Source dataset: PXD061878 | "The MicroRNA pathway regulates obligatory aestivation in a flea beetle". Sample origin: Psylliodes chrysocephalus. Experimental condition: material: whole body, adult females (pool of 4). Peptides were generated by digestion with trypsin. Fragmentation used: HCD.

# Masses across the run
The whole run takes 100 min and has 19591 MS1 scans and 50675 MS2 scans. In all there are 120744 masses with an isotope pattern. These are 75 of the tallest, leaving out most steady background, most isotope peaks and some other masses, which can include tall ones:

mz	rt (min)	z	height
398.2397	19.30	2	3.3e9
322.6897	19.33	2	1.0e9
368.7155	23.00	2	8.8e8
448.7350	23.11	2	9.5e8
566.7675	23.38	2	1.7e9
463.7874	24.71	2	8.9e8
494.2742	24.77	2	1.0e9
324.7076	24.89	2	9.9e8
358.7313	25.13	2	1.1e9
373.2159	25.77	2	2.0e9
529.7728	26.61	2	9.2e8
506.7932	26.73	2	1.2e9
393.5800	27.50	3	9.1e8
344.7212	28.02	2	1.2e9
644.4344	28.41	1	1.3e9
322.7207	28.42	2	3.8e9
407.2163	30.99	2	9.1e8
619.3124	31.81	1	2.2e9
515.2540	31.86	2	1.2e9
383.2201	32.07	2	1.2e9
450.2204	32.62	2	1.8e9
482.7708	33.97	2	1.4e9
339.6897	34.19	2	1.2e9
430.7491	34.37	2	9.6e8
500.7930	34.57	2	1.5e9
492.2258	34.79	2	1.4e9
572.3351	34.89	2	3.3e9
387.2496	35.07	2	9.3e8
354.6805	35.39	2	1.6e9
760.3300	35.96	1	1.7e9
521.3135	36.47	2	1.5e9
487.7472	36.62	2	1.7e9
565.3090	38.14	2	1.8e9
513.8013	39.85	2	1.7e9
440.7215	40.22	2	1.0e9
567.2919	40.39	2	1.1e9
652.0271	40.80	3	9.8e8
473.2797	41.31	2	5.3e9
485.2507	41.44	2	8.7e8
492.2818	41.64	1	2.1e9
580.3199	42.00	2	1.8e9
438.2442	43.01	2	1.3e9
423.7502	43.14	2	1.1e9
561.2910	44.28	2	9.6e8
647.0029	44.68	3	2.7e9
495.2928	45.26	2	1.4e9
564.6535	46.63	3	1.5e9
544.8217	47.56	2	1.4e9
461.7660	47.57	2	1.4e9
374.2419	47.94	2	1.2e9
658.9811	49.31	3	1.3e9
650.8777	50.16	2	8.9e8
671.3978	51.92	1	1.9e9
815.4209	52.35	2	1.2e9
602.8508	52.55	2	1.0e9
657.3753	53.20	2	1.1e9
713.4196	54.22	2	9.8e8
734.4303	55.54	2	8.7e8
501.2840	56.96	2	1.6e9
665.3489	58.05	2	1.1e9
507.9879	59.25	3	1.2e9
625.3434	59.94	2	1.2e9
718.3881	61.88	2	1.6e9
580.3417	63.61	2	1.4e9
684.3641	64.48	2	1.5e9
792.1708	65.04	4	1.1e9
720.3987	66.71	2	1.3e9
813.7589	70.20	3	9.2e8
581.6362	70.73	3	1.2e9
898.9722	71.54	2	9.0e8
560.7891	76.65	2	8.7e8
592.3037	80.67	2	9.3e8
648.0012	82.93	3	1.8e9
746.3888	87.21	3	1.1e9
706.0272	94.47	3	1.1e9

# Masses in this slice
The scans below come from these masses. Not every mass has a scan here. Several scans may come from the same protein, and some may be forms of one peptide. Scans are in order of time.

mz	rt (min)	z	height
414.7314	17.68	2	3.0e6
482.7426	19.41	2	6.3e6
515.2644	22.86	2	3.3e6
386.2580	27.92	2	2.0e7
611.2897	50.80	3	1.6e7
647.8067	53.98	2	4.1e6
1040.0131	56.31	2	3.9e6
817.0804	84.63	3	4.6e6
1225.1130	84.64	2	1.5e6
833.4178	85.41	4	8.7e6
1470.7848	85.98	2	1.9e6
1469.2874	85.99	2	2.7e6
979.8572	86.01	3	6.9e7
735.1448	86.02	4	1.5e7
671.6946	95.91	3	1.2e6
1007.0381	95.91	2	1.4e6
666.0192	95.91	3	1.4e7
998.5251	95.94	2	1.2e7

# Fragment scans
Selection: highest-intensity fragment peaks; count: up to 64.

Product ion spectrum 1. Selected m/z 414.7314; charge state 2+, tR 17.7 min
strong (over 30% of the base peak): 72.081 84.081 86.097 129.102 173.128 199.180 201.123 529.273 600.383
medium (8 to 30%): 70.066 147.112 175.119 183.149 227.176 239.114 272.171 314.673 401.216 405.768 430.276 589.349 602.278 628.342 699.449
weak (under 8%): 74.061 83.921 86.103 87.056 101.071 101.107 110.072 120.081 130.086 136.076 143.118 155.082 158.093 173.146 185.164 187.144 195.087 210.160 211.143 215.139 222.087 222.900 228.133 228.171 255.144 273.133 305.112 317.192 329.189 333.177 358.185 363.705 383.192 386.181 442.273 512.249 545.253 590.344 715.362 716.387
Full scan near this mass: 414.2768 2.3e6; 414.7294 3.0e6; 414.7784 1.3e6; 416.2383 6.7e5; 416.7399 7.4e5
Peak labels:
  86.10 imm(L/I)
  173.13 a2
  201.12 b2
  72.08 imm(V)
  529.27 y4
  272.17 y2
  628.34 y5
  175.12 y1
  70.07 imm(P)
  401.22 y3
  314.67 y5++
  228.13 int(VQ)
  512.25 y4-NH3
  255.14 y2-NH3
  101.07 imm(Q)
  158.09 y1-NH3
What it could be:
  SLVQEPR, probability 0.95

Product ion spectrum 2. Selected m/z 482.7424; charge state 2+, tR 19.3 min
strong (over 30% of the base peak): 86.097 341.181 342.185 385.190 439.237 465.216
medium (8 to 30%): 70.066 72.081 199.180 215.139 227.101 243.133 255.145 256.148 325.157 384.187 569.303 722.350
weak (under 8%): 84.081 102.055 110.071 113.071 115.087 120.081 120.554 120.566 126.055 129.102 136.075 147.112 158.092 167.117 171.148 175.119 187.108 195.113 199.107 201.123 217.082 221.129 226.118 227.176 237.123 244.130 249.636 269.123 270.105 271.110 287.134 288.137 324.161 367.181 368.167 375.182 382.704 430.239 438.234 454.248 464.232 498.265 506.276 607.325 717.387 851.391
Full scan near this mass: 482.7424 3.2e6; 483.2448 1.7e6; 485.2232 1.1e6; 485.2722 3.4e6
Peak labels:
  86.10 imm(L/I)
  215.14 a2
  722.35 y6
  243.13 b2
  72.08 imm(V)
  175.12 y1
  851.39 y7
  607.33 y5
  102.06 imm(E)
  158.09 y1-NH3
  506.28 y4
What it could be:
  LEDTTMVR, probability 0.99

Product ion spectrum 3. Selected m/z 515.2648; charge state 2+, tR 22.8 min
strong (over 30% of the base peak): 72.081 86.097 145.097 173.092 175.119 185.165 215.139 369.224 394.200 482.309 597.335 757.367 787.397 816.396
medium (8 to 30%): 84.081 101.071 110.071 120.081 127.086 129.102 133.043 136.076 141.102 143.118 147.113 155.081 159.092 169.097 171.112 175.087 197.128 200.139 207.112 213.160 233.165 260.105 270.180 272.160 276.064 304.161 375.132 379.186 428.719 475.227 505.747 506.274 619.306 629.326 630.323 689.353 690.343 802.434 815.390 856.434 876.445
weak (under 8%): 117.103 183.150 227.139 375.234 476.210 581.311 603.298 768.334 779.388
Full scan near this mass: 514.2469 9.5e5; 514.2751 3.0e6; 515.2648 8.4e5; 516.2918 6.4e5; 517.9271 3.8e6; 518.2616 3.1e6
Peak labels:
  173.09 b2
  369.22 y3
  86.10 imm(L/I)
  72.08 imm(V)
  145.10 a2
  482.31 y4
  597.34 y5
  175.12 y1
  379.19 y6++
  856.43 y7
  272.16 b3
  155.08 b2-H2O
  133.04 imm(C(cam))
  375.13 int(VC[+57.0215]D)
  428.72 y7++
  171.11 int(AV)
  143.12 int(AV-CO)
  276.06 int(C[+57.0215]D)
  260.11 int(VC[+57.0215])
What it could be:
  TAVC[+57.0215]DIPPR via the M+1 peak, probability 0.90
Further peaks fit a co-eluting peptide: EIPAEDSIR/2 at m/z 515.26, with y3 375.23, y5 619.31, y6 690.34, y7 787.40

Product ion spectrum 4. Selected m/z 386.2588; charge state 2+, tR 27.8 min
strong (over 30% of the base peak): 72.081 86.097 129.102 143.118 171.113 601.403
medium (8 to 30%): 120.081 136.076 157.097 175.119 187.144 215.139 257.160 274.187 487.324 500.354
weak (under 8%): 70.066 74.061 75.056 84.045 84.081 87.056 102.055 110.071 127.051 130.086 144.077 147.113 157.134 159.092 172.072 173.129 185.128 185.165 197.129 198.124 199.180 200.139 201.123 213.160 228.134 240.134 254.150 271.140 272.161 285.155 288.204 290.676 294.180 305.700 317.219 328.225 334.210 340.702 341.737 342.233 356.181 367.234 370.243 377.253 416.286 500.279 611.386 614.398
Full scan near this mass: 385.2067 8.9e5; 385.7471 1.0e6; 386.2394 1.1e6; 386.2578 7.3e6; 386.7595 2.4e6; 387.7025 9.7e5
Peak labels:
  143.12 a2
  72.08 imm(V)
  601.40 y5
  171.11 b2
  86.10 imm(L/I)
  175.12 y1
  187.14 int(TI-CO)
  500.35 y4
  257.16 y2-NH3
  274.19 y2
  215.14 int(TI)
  341.74 y6-H2O++
  377.25 p-H2O++
  272.16 b3
  201.12 int(VT)
  370.24 y3-NH3
  254.15 b3-H2O
  197.13 int(TI-H2O)
  74.06 imm(T)
  185.17 int(LV-CO)
  173.13 int(VT-CO)
  367.23 b4-H2O
  213.16 int(LV)
  328.23 int(TIL)
What it could be:
  AVTILVR, probability 0.35

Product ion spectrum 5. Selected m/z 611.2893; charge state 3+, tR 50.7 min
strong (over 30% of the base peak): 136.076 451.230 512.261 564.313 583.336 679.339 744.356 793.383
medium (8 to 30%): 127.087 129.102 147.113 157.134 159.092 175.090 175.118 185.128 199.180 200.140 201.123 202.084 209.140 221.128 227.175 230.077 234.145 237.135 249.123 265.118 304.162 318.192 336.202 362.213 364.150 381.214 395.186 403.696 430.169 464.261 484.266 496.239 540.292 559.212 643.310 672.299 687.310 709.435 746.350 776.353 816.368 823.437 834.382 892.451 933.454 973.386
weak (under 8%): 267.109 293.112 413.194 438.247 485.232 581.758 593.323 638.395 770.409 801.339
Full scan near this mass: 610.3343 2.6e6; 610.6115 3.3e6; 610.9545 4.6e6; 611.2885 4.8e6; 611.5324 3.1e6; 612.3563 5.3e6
Peak labels: no ion series assigned
What it could be: unidentified

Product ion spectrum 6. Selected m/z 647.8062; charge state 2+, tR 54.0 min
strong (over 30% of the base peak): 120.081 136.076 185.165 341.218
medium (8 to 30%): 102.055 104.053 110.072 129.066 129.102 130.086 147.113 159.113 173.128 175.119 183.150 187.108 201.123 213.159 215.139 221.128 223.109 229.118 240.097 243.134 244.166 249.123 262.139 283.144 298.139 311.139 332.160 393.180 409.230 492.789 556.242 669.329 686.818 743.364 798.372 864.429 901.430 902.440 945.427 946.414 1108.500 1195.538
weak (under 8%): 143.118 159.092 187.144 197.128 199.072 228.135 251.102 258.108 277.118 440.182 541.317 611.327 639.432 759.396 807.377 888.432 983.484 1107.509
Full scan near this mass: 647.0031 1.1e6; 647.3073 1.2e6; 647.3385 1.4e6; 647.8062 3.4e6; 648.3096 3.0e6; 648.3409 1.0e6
Peak labels:
  136.08 imm(Y)
  120.08 imm(F)
  159.11 a2
  129.10 y1-H2O
  945.43 y7
  147.11 y1
  187.11 b2
  556.24 y4
  102.06 imm(E)
  798.37 y6
  1195.54 y9
  669.33 y5
  902.44 b7
  1108.50 y8
  393.18 y3
  332.16 b3-H2O
  262.14 y2
  104.05 imm(M)
  130.09 y1-NH3
  440.18 int(YFE)
What it could be:
  VSYFEIYMDK, probability 0.99

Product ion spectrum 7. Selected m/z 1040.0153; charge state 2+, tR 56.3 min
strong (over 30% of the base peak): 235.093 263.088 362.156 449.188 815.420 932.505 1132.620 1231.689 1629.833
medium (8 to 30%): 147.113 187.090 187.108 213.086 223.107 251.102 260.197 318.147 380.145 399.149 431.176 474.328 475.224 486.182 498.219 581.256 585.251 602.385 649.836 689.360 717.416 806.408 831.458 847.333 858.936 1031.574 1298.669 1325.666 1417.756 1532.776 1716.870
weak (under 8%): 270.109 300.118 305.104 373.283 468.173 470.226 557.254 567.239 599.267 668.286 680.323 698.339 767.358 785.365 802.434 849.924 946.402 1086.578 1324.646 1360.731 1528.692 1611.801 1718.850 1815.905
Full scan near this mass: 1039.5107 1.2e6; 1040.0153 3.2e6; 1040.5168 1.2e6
Peak labels:
  263.09 b2
  1132.62 y11
  1629.83 y16
  932.51 y9
  815.42 y16++
  235.09 a2
  362.16 b3
  1231.69 y12
  449.19 b4
  1031.57 y10
  399.15 int(PDGE)
  858.94 y17++
  602.39 y6
  1716.87 y17
  498.22 int(PDGEV)
  1417.76 y14
  187.11 int(VS)
  831.46 y8
  260.20 y2
  213.09 int(PD)
  318.15 int(MVS)
  847.33 b8
  474.33 y4
  1532.78 y15
  431.18 b4-H2O
  717.42 y7
  147.11 y1
  806.41 y16-H2O++
  373.28 y3
  1360.73 y13
  270.11 int(PDG)
  599.27 int(PDGEVT)
  300.12 int(SPD)
  946.40 b9
  849.92 y17-H2O++
What it could be:
  MMVSPDGEVTVTNDGATILK via the M+1 peak, probability 0.99

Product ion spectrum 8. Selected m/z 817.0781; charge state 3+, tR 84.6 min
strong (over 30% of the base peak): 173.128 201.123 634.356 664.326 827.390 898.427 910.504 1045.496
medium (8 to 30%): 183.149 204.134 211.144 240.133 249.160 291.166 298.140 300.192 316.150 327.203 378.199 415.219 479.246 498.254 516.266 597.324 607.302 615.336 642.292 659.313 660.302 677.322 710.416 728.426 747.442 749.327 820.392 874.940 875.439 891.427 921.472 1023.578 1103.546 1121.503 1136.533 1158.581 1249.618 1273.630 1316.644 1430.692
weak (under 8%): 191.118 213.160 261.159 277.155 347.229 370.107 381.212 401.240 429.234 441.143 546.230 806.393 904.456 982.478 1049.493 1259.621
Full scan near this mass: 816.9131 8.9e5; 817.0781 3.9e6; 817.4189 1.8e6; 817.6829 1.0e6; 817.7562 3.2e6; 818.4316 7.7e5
Peak labels:
  1045.50 y10
  827.39 y8
  664.33 y7
  201.12 b2
  898.43 y9
  173.13 a2
  1158.58 y11
  479.25 y5
  316.15 int(VTD)
  300.19 b3
  498.25 b5-H2O
  516.27 b5
  597.32 b6-H2O
  615.34 b6
  378.20 y4
  204.13 y2
  291.17 y3
  607.30 y6
  728.43 b7
  1316.64 y13
  415.22 int(VTDV)
  710.42 b7-H2O
  1430.69 y14
  298.14 int(VTD-H2O)
  401.24 b4
  429.23 int(IVTD)
  1259.62 y12
  213.16 int(IV)
  261.16 int(IF)
What it could be:
  SIVTDVLSGFNGTIFAYGQTSSGK, probability 0.99

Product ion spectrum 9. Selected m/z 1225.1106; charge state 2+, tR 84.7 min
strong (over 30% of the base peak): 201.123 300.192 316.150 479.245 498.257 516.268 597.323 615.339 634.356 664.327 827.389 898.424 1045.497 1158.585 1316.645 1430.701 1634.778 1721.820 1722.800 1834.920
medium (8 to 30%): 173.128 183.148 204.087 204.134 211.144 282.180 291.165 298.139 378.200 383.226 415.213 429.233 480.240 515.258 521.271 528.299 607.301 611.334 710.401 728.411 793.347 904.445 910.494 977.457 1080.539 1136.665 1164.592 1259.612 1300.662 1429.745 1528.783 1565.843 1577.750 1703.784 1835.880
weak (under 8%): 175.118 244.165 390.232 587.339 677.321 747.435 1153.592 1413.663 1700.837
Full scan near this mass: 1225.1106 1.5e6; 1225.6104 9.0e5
The same neutral mass as scan 8, in a different charge state and at about the same time. The peaks in common include scan 8's y7, y8, y9, y10, y11, y12, y13 and y14.
Peak labels:
  664.33 y7
  1045.50 y10
  1721.82 y17
  898.42 y9
  827.39 y8
  516.27 b5
  1634.78 y16
  498.26 b5-H2O
  201.12 b2
  597.32 b6-H2O
  1316.65 y13
  1430.70 y14
  1834.92 y18
  615.34 b6
  316.15 int(VTD)
  479.25 y5
  300.19 b3
  1158.59 y11
  378.20 y4
  1577.75 y15
  728.41 b7
  173.13 a2
  429.23 int(IVTD)
  291.17 y3
  607.30 y6
  204.13 y2
  298.14 int(VTD-H2O)
  710.40 b7-H2O
  282.18 b3-H2O
  1259.61 y12
  383.23 b4-H2O
  1703.78 y17-H2O
  587.34 a6
  1413.66 y14-NH3
What it could be:
  SIVTDVLSGFNGTIFAYGQTSSGK, probability 0.99

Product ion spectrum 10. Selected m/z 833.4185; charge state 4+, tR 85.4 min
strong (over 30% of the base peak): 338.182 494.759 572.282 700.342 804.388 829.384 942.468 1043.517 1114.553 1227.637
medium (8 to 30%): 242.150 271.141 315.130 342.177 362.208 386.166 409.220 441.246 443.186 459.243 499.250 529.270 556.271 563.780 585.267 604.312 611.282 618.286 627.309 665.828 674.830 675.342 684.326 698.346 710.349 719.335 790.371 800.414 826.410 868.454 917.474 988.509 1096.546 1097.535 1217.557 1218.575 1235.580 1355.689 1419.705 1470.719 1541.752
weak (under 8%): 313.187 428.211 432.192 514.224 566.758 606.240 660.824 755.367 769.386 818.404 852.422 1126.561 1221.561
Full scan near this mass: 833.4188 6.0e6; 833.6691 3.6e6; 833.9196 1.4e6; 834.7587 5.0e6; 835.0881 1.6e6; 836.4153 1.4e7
Peak labels:
  829.38 y6
  1114.55 y9
  1043.52 y8
  942.47 y7
  700.34 y5
  572.28 y4
  804.39 b9
  338.18 y2
  1227.64 y10
  917.47 b10
  409.22 y3
  988.51 b11
  675.34 b8
  1217.56 b13-H2O
  315.13 int(QAD)
  1470.72 y12
  271.14 int(AAQ)
  1541.75 y13
  1235.58 b13
  1355.69 y11
  242.15 int(QL)
  604.31 b7
  1096.55 y9-H2O
  1097.54 y9-NH3
  342.18 int(AAQA)
  1419.71 b15
  826.41 y14-H2O++
  443.19 int(QADQ)
  362.21 b3
  386.17 int(AQAD)
  432.19 int(IAC[+57.0215]S)
  428.21 int(ADQL)
  313.19 int(QLA)
What it could be:
  VVYGGGAAEIAC[+57.0215]SLAVAAQADQLATLEQYAYR via the M+1 peak, probability 0.99

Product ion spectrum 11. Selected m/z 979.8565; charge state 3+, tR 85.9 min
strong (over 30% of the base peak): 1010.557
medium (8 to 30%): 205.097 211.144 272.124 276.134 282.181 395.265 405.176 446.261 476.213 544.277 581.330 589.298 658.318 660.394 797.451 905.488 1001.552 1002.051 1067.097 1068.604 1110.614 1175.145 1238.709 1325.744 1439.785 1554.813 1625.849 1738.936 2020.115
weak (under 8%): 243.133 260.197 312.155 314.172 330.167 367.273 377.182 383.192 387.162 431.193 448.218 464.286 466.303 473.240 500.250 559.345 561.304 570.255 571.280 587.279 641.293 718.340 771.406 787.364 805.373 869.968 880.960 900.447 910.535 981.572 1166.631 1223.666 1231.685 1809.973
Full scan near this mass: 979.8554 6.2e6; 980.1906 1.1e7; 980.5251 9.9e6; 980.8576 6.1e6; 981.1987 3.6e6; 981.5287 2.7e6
Peak labels:
  1010.56 y20++
  276.13 b3
  282.18 int(PLA)
  797.45 y7
  1625.85 y16
  476.21 b5
  272.12 int(AEA)
  1554.81 y15
  1068.60 y10
  205.10 b2
  1002.05 y20-NH3++
  589.30 b6
  1110.61 y22++
  446.26 y4
  395.27 int(IPLA)
  1439.79 y14
  1238.71 y12
  581.33 int(PLALAD)
  660.39 y6
  405.18 b4
  1175.15 y23++
  1067.10 y21++
  1738.94 y17
  2020.12 y20
  905.49 y18++
  1325.74 y13
  1001.55 y20-H2O++
  211.14 int(IP)
  466.30 int(PLALA)
  448.22 a5
  910.54 y8
  561.30 a6
  718.34 b7
  805.37 b8
  1231.69 y24++
  260.20 y2
  869.97 y17++
  981.57 y9
  787.36 b8-H2O
  387.16 b4-H2O
  559.35 y5
  312.16 int(LES-H2O)
  377.18 a4
  1809.97 y18
  1166.63 y23-NH3++
  900.45 b9-H2O
  243.13 int(LE)
  330.17 int(LES)
  314.17 int(EAL)
What it could be:
  GFAEALESIPLALADNSGLSAIHTLGEIK, probability 0.99

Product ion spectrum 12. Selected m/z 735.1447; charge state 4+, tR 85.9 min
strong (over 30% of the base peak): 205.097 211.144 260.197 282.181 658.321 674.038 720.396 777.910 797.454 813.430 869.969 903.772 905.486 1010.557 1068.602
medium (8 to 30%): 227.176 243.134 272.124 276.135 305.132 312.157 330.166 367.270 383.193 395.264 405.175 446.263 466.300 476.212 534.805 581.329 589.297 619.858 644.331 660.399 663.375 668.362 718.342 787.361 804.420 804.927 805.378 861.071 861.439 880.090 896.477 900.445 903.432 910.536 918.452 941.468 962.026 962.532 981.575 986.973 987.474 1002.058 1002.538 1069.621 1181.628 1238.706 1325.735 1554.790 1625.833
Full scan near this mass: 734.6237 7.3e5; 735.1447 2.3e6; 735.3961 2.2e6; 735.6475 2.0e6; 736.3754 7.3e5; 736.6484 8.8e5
Same neutral mass as scan 11, in a different charge state and at about the same time. The peaks in common include scan 11's y10, y12, y13, y15, y16, y17++, y18++ and y20++.
Peak labels:
  1010.56 y20++
  813.43 y16++
  905.49 y18++
  282.18 int(PLA)
  777.91 y15++
  797.45 y7
  869.97 y17++
  1068.60 y10
  674.04 y20+++
  205.10 b2
  211.14 int(IP)
  260.20 y2
  720.40 y14++
  276.14 b3
  805.38 b8
  660.40 y6
  272.12 int(AEA)
  663.38 y13++
  910.54 y8
  981.58 y9
  619.86 y12++
  1238.71 y12
  446.26 y4
  787.36 b8-H2O
  589.30 b6
  900.45 b9-H2O
  395.26 int(IPLA)
  476.21 b5
  1181.63 b12-H2O
  962.53 y19++ isotope
  405.18 b4
  1325.74 y13
  1002.06 y20-NH3++
  718.34 b7
  581.33 int(PLALAD)
  534.81 y10++
  312.16 int(LES-H2O)
  804.93 y16-H2O++ isotope
  243.13 int(LE)
  804.42 y16-H2O++
  962.03 y19++
  896.48 y18-H2O++
  330.17 int(LES)
  466.30 int(PLALA)
  918.45 b9
  1625.83 y16
  1554.79 y15
What it could be:
  GFAEALESIPLALADNSGLSAIHTLGEIK, probability 0.99

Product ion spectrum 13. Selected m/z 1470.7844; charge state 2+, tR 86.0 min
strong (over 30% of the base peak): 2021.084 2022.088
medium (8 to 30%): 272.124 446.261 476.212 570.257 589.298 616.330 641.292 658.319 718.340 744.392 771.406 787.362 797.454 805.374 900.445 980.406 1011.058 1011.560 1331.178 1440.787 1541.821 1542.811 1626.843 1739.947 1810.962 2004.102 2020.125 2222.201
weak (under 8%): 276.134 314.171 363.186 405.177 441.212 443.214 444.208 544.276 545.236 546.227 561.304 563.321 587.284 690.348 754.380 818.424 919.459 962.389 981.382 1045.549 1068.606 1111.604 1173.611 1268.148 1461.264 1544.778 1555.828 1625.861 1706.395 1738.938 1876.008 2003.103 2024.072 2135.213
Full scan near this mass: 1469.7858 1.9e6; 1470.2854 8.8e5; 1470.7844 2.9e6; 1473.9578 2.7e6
Peak labels:
  2022.09 y20 isotope
  2021.08 y20
  589.30 b6
  787.36 b8-H2O
  1626.84 y16
  797.45 y7
  1011.56 y20++ isotope
  1440.79 y14
  805.37 b8
  476.21 b5
  718.34 b7
  1739.95 y17
  2004.10 y20-NH3
  272.12 int(AEA)
  900.45 b9-H2O
  1011.06 y20++
  1331.18 b27-H2O++
  1810.96 y18
  446.26 y4
  1068.61 y10
  2003.10 y20-H2O
  1461.26 p-NH3++
  561.30 a6
  690.35 a7
  405.18 b4
  314.17 int(EAL)
  443.21 int(EALE)
  276.13 b3
What it could be:
  GFAEALESIPLALADN[+0.9840]SGLSAIHTLGEIK via the M+2 peak, probability 0.90

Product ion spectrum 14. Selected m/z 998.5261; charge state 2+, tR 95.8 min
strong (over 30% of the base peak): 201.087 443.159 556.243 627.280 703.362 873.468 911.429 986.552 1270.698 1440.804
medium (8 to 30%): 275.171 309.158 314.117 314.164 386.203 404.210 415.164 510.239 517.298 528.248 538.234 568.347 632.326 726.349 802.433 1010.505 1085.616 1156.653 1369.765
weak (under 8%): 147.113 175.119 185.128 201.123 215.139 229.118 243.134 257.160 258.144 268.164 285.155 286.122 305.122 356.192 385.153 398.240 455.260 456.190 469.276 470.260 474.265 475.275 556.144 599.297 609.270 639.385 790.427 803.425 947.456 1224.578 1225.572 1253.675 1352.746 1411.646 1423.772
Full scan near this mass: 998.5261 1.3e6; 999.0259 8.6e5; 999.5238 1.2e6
Peak labels:
  443.16 b4
  627.28 b6
  556.24 b5
  911.43 b9
  1270.70 y12
  201.09 int(AE)
  986.55 y9
  703.36 y6
  873.47 y8
  1440.80 y14
  314.12 b3
  1369.77 y13
  1085.62 y10
  802.43 y7
  528.25 a5
  726.35 b7
  632.33 y5
  517.30 y4
  1156.65 y11
  275.17 y2
  415.16 a4
  404.21 y3
  386.20 y3-H2O
  538.23 b5-H2O
  1010.51 b10
  258.14 y2-NH3
  356.19 int(AVNA)
  286.12 a3
  285.16 int(AVN)
  609.27 b6-H2O
  257.16 y2-H2O
  201.12 int(DL-CO)
  147.11 y1
  1253.68 y12-NH3
  243.13 int(EI)
  185.13 int(IA)
  1352.75 y13-NH3
  215.14 int(EI-CO)
  1423.77 y14-NH3
  229.12 int(DL)
  398.24 int(IAVN)
What it could be:
  [-17.0265]-QMAEIAVNAVLAVADLEQK, probability 0.99

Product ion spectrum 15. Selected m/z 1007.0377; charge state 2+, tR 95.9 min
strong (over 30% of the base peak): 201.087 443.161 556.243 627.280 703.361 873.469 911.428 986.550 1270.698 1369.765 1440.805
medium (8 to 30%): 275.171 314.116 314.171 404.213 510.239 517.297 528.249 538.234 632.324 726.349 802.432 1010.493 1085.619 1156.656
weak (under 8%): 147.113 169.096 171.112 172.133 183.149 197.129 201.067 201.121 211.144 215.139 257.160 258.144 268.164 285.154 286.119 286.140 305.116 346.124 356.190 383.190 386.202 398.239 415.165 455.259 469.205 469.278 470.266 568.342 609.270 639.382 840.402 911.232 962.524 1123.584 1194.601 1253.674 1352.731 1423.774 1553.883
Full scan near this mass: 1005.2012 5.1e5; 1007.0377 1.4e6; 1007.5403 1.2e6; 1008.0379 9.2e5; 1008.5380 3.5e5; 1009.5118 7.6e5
Compared with scan 14, the neutral mass is about 17.02 Da heavier. Shared peaks include scan 14's y7, y8, y9, y10, y11, y12, y13 and y14.
Peak labels:
  443.16 b4-NH3
  627.28 b6-NH3
  556.24 b5-NH3
  911.43 b9-NH3
  1270.70 y12
  986.55 y9
  201.09 int(AE)
  873.47 y8
  703.36 y6
  1369.77 y13
  1440.81 y14
  802.43 y7
  1085.62 y10
  314.12 b3-NH3
  726.35 b7-NH3
  1156.66 y11
  632.32 y5
  517.30 y4
  314.17 int(AEI)
  1010.49 b10-NH3
  275.17 y2
  404.21 y3
  386.20 y3-H2O
  356.19 int(AVNA)
  1253.67 y12-NH3
  257.16 y2-H2O
  258.14 y2-NH3
  285.15 int(AVN)
  1553.88 y15
  1123.58 b11-NH3
  398.24 int(IAVN)
  147.11 y1
  1423.77 y14-NH3
  1352.73 y13-NH3
  286.14 int(VAD)
  171.11 int(AV)
What it could be:
  QMAEIAVNAVLAVADLEQK, probability 0.99

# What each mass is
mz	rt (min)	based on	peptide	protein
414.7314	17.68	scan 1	SLVQEPR	T-complex protein 1 subunit epsilon (A0A9P0GH00)
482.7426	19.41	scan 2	LEDTTMVR	T-complex protein 1 subunit epsilon (A0A9P0GH00)
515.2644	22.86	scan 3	TAVC[+57.0215]DIPPR via the M+1 peak	Tubulin beta chain (A0A9P0G355)
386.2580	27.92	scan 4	AVTILVR (only a guess)	T-complex protein 1 subunit epsilon (A0A9P0GH00), if the peptide is right
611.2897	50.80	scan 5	no label	-
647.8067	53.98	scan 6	VSYFEIYMDK	Kinesin-like protein (A0A9P0D776)
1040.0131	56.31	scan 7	MMVSPDGEVTVTNDGATILK via the M+1 peak	T-complex protein 1 subunit epsilon (A0A9P0GH00)
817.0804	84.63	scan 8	SIVTDVLSGFNGTIFAYGQTSSGK	Kinesin-like protein (A0A9P0D776)
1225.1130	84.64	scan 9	SIVTDVLSGFNGTIFAYGQTSSGK	Kinesin-like protein (A0A9P0D776)
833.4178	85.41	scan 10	VVYGGGAAEIAC[+57.0215]SLAVAAQADQLATLEQYAYR via the M+1 peak	T-complex protein 1 subunit epsilon (A0A9P0GH00)
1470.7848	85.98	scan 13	GFAEALESIPLALADN[+0.9840]SGLSAIHTLGEIK via the M+2 peak	T-complex protein 1 subunit epsilon (A0A9P0GH00)
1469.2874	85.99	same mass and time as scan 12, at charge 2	GFAEALESIPLALADNSGLSAIHTLGEIK	T-complex protein 1 subunit epsilon (A0A9P0GH00)
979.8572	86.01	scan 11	GFAEALESIPLALADNSGLSAIHTLGEIK	T-complex protein 1 subunit epsilon (A0A9P0GH00)
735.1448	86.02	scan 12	GFAEALESIPLALADNSGLSAIHTLGEIK	T-complex protein 1 subunit epsilon (A0A9P0GH00)
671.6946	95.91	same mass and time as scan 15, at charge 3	QMAEIAVNAVLAVADLEQK	T-complex protein 1 subunit epsilon (A0A9P0GH00)
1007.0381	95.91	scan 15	QMAEIAVNAVLAVADLEQK	T-complex protein 1 subunit epsilon (A0A9P0GH00)
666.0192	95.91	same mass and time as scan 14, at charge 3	[-17.0265]-QMAEIAVNAVLAVADLEQK	T-complex protein 1 subunit epsilon (A0A9P0GH00)
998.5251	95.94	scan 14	[-17.0265]-QMAEIAVNAVLAVADLEQK	T-complex protein 1 subunit epsilon (A0A9P0GH00)

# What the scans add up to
- Scans 1, 2, 7, 10, 11, 12, 13, 14 and 15: 6 peptides of T-complex protein 1 subunit epsilon (PSYICH_LOCUS14974, A0A9P0GH00). These scans cover residues 61-80, 185-203, 220-227 and 412-479 of its 540 residues. Scan 4 may belong here too.
- Scans 6, 8 and 9: 2 peptides of Kinesin-like protein (PSYICH_LOCUS12063, A0A9P0D776). These scans cover residues 75-98 and 139-148 of its 983 residues.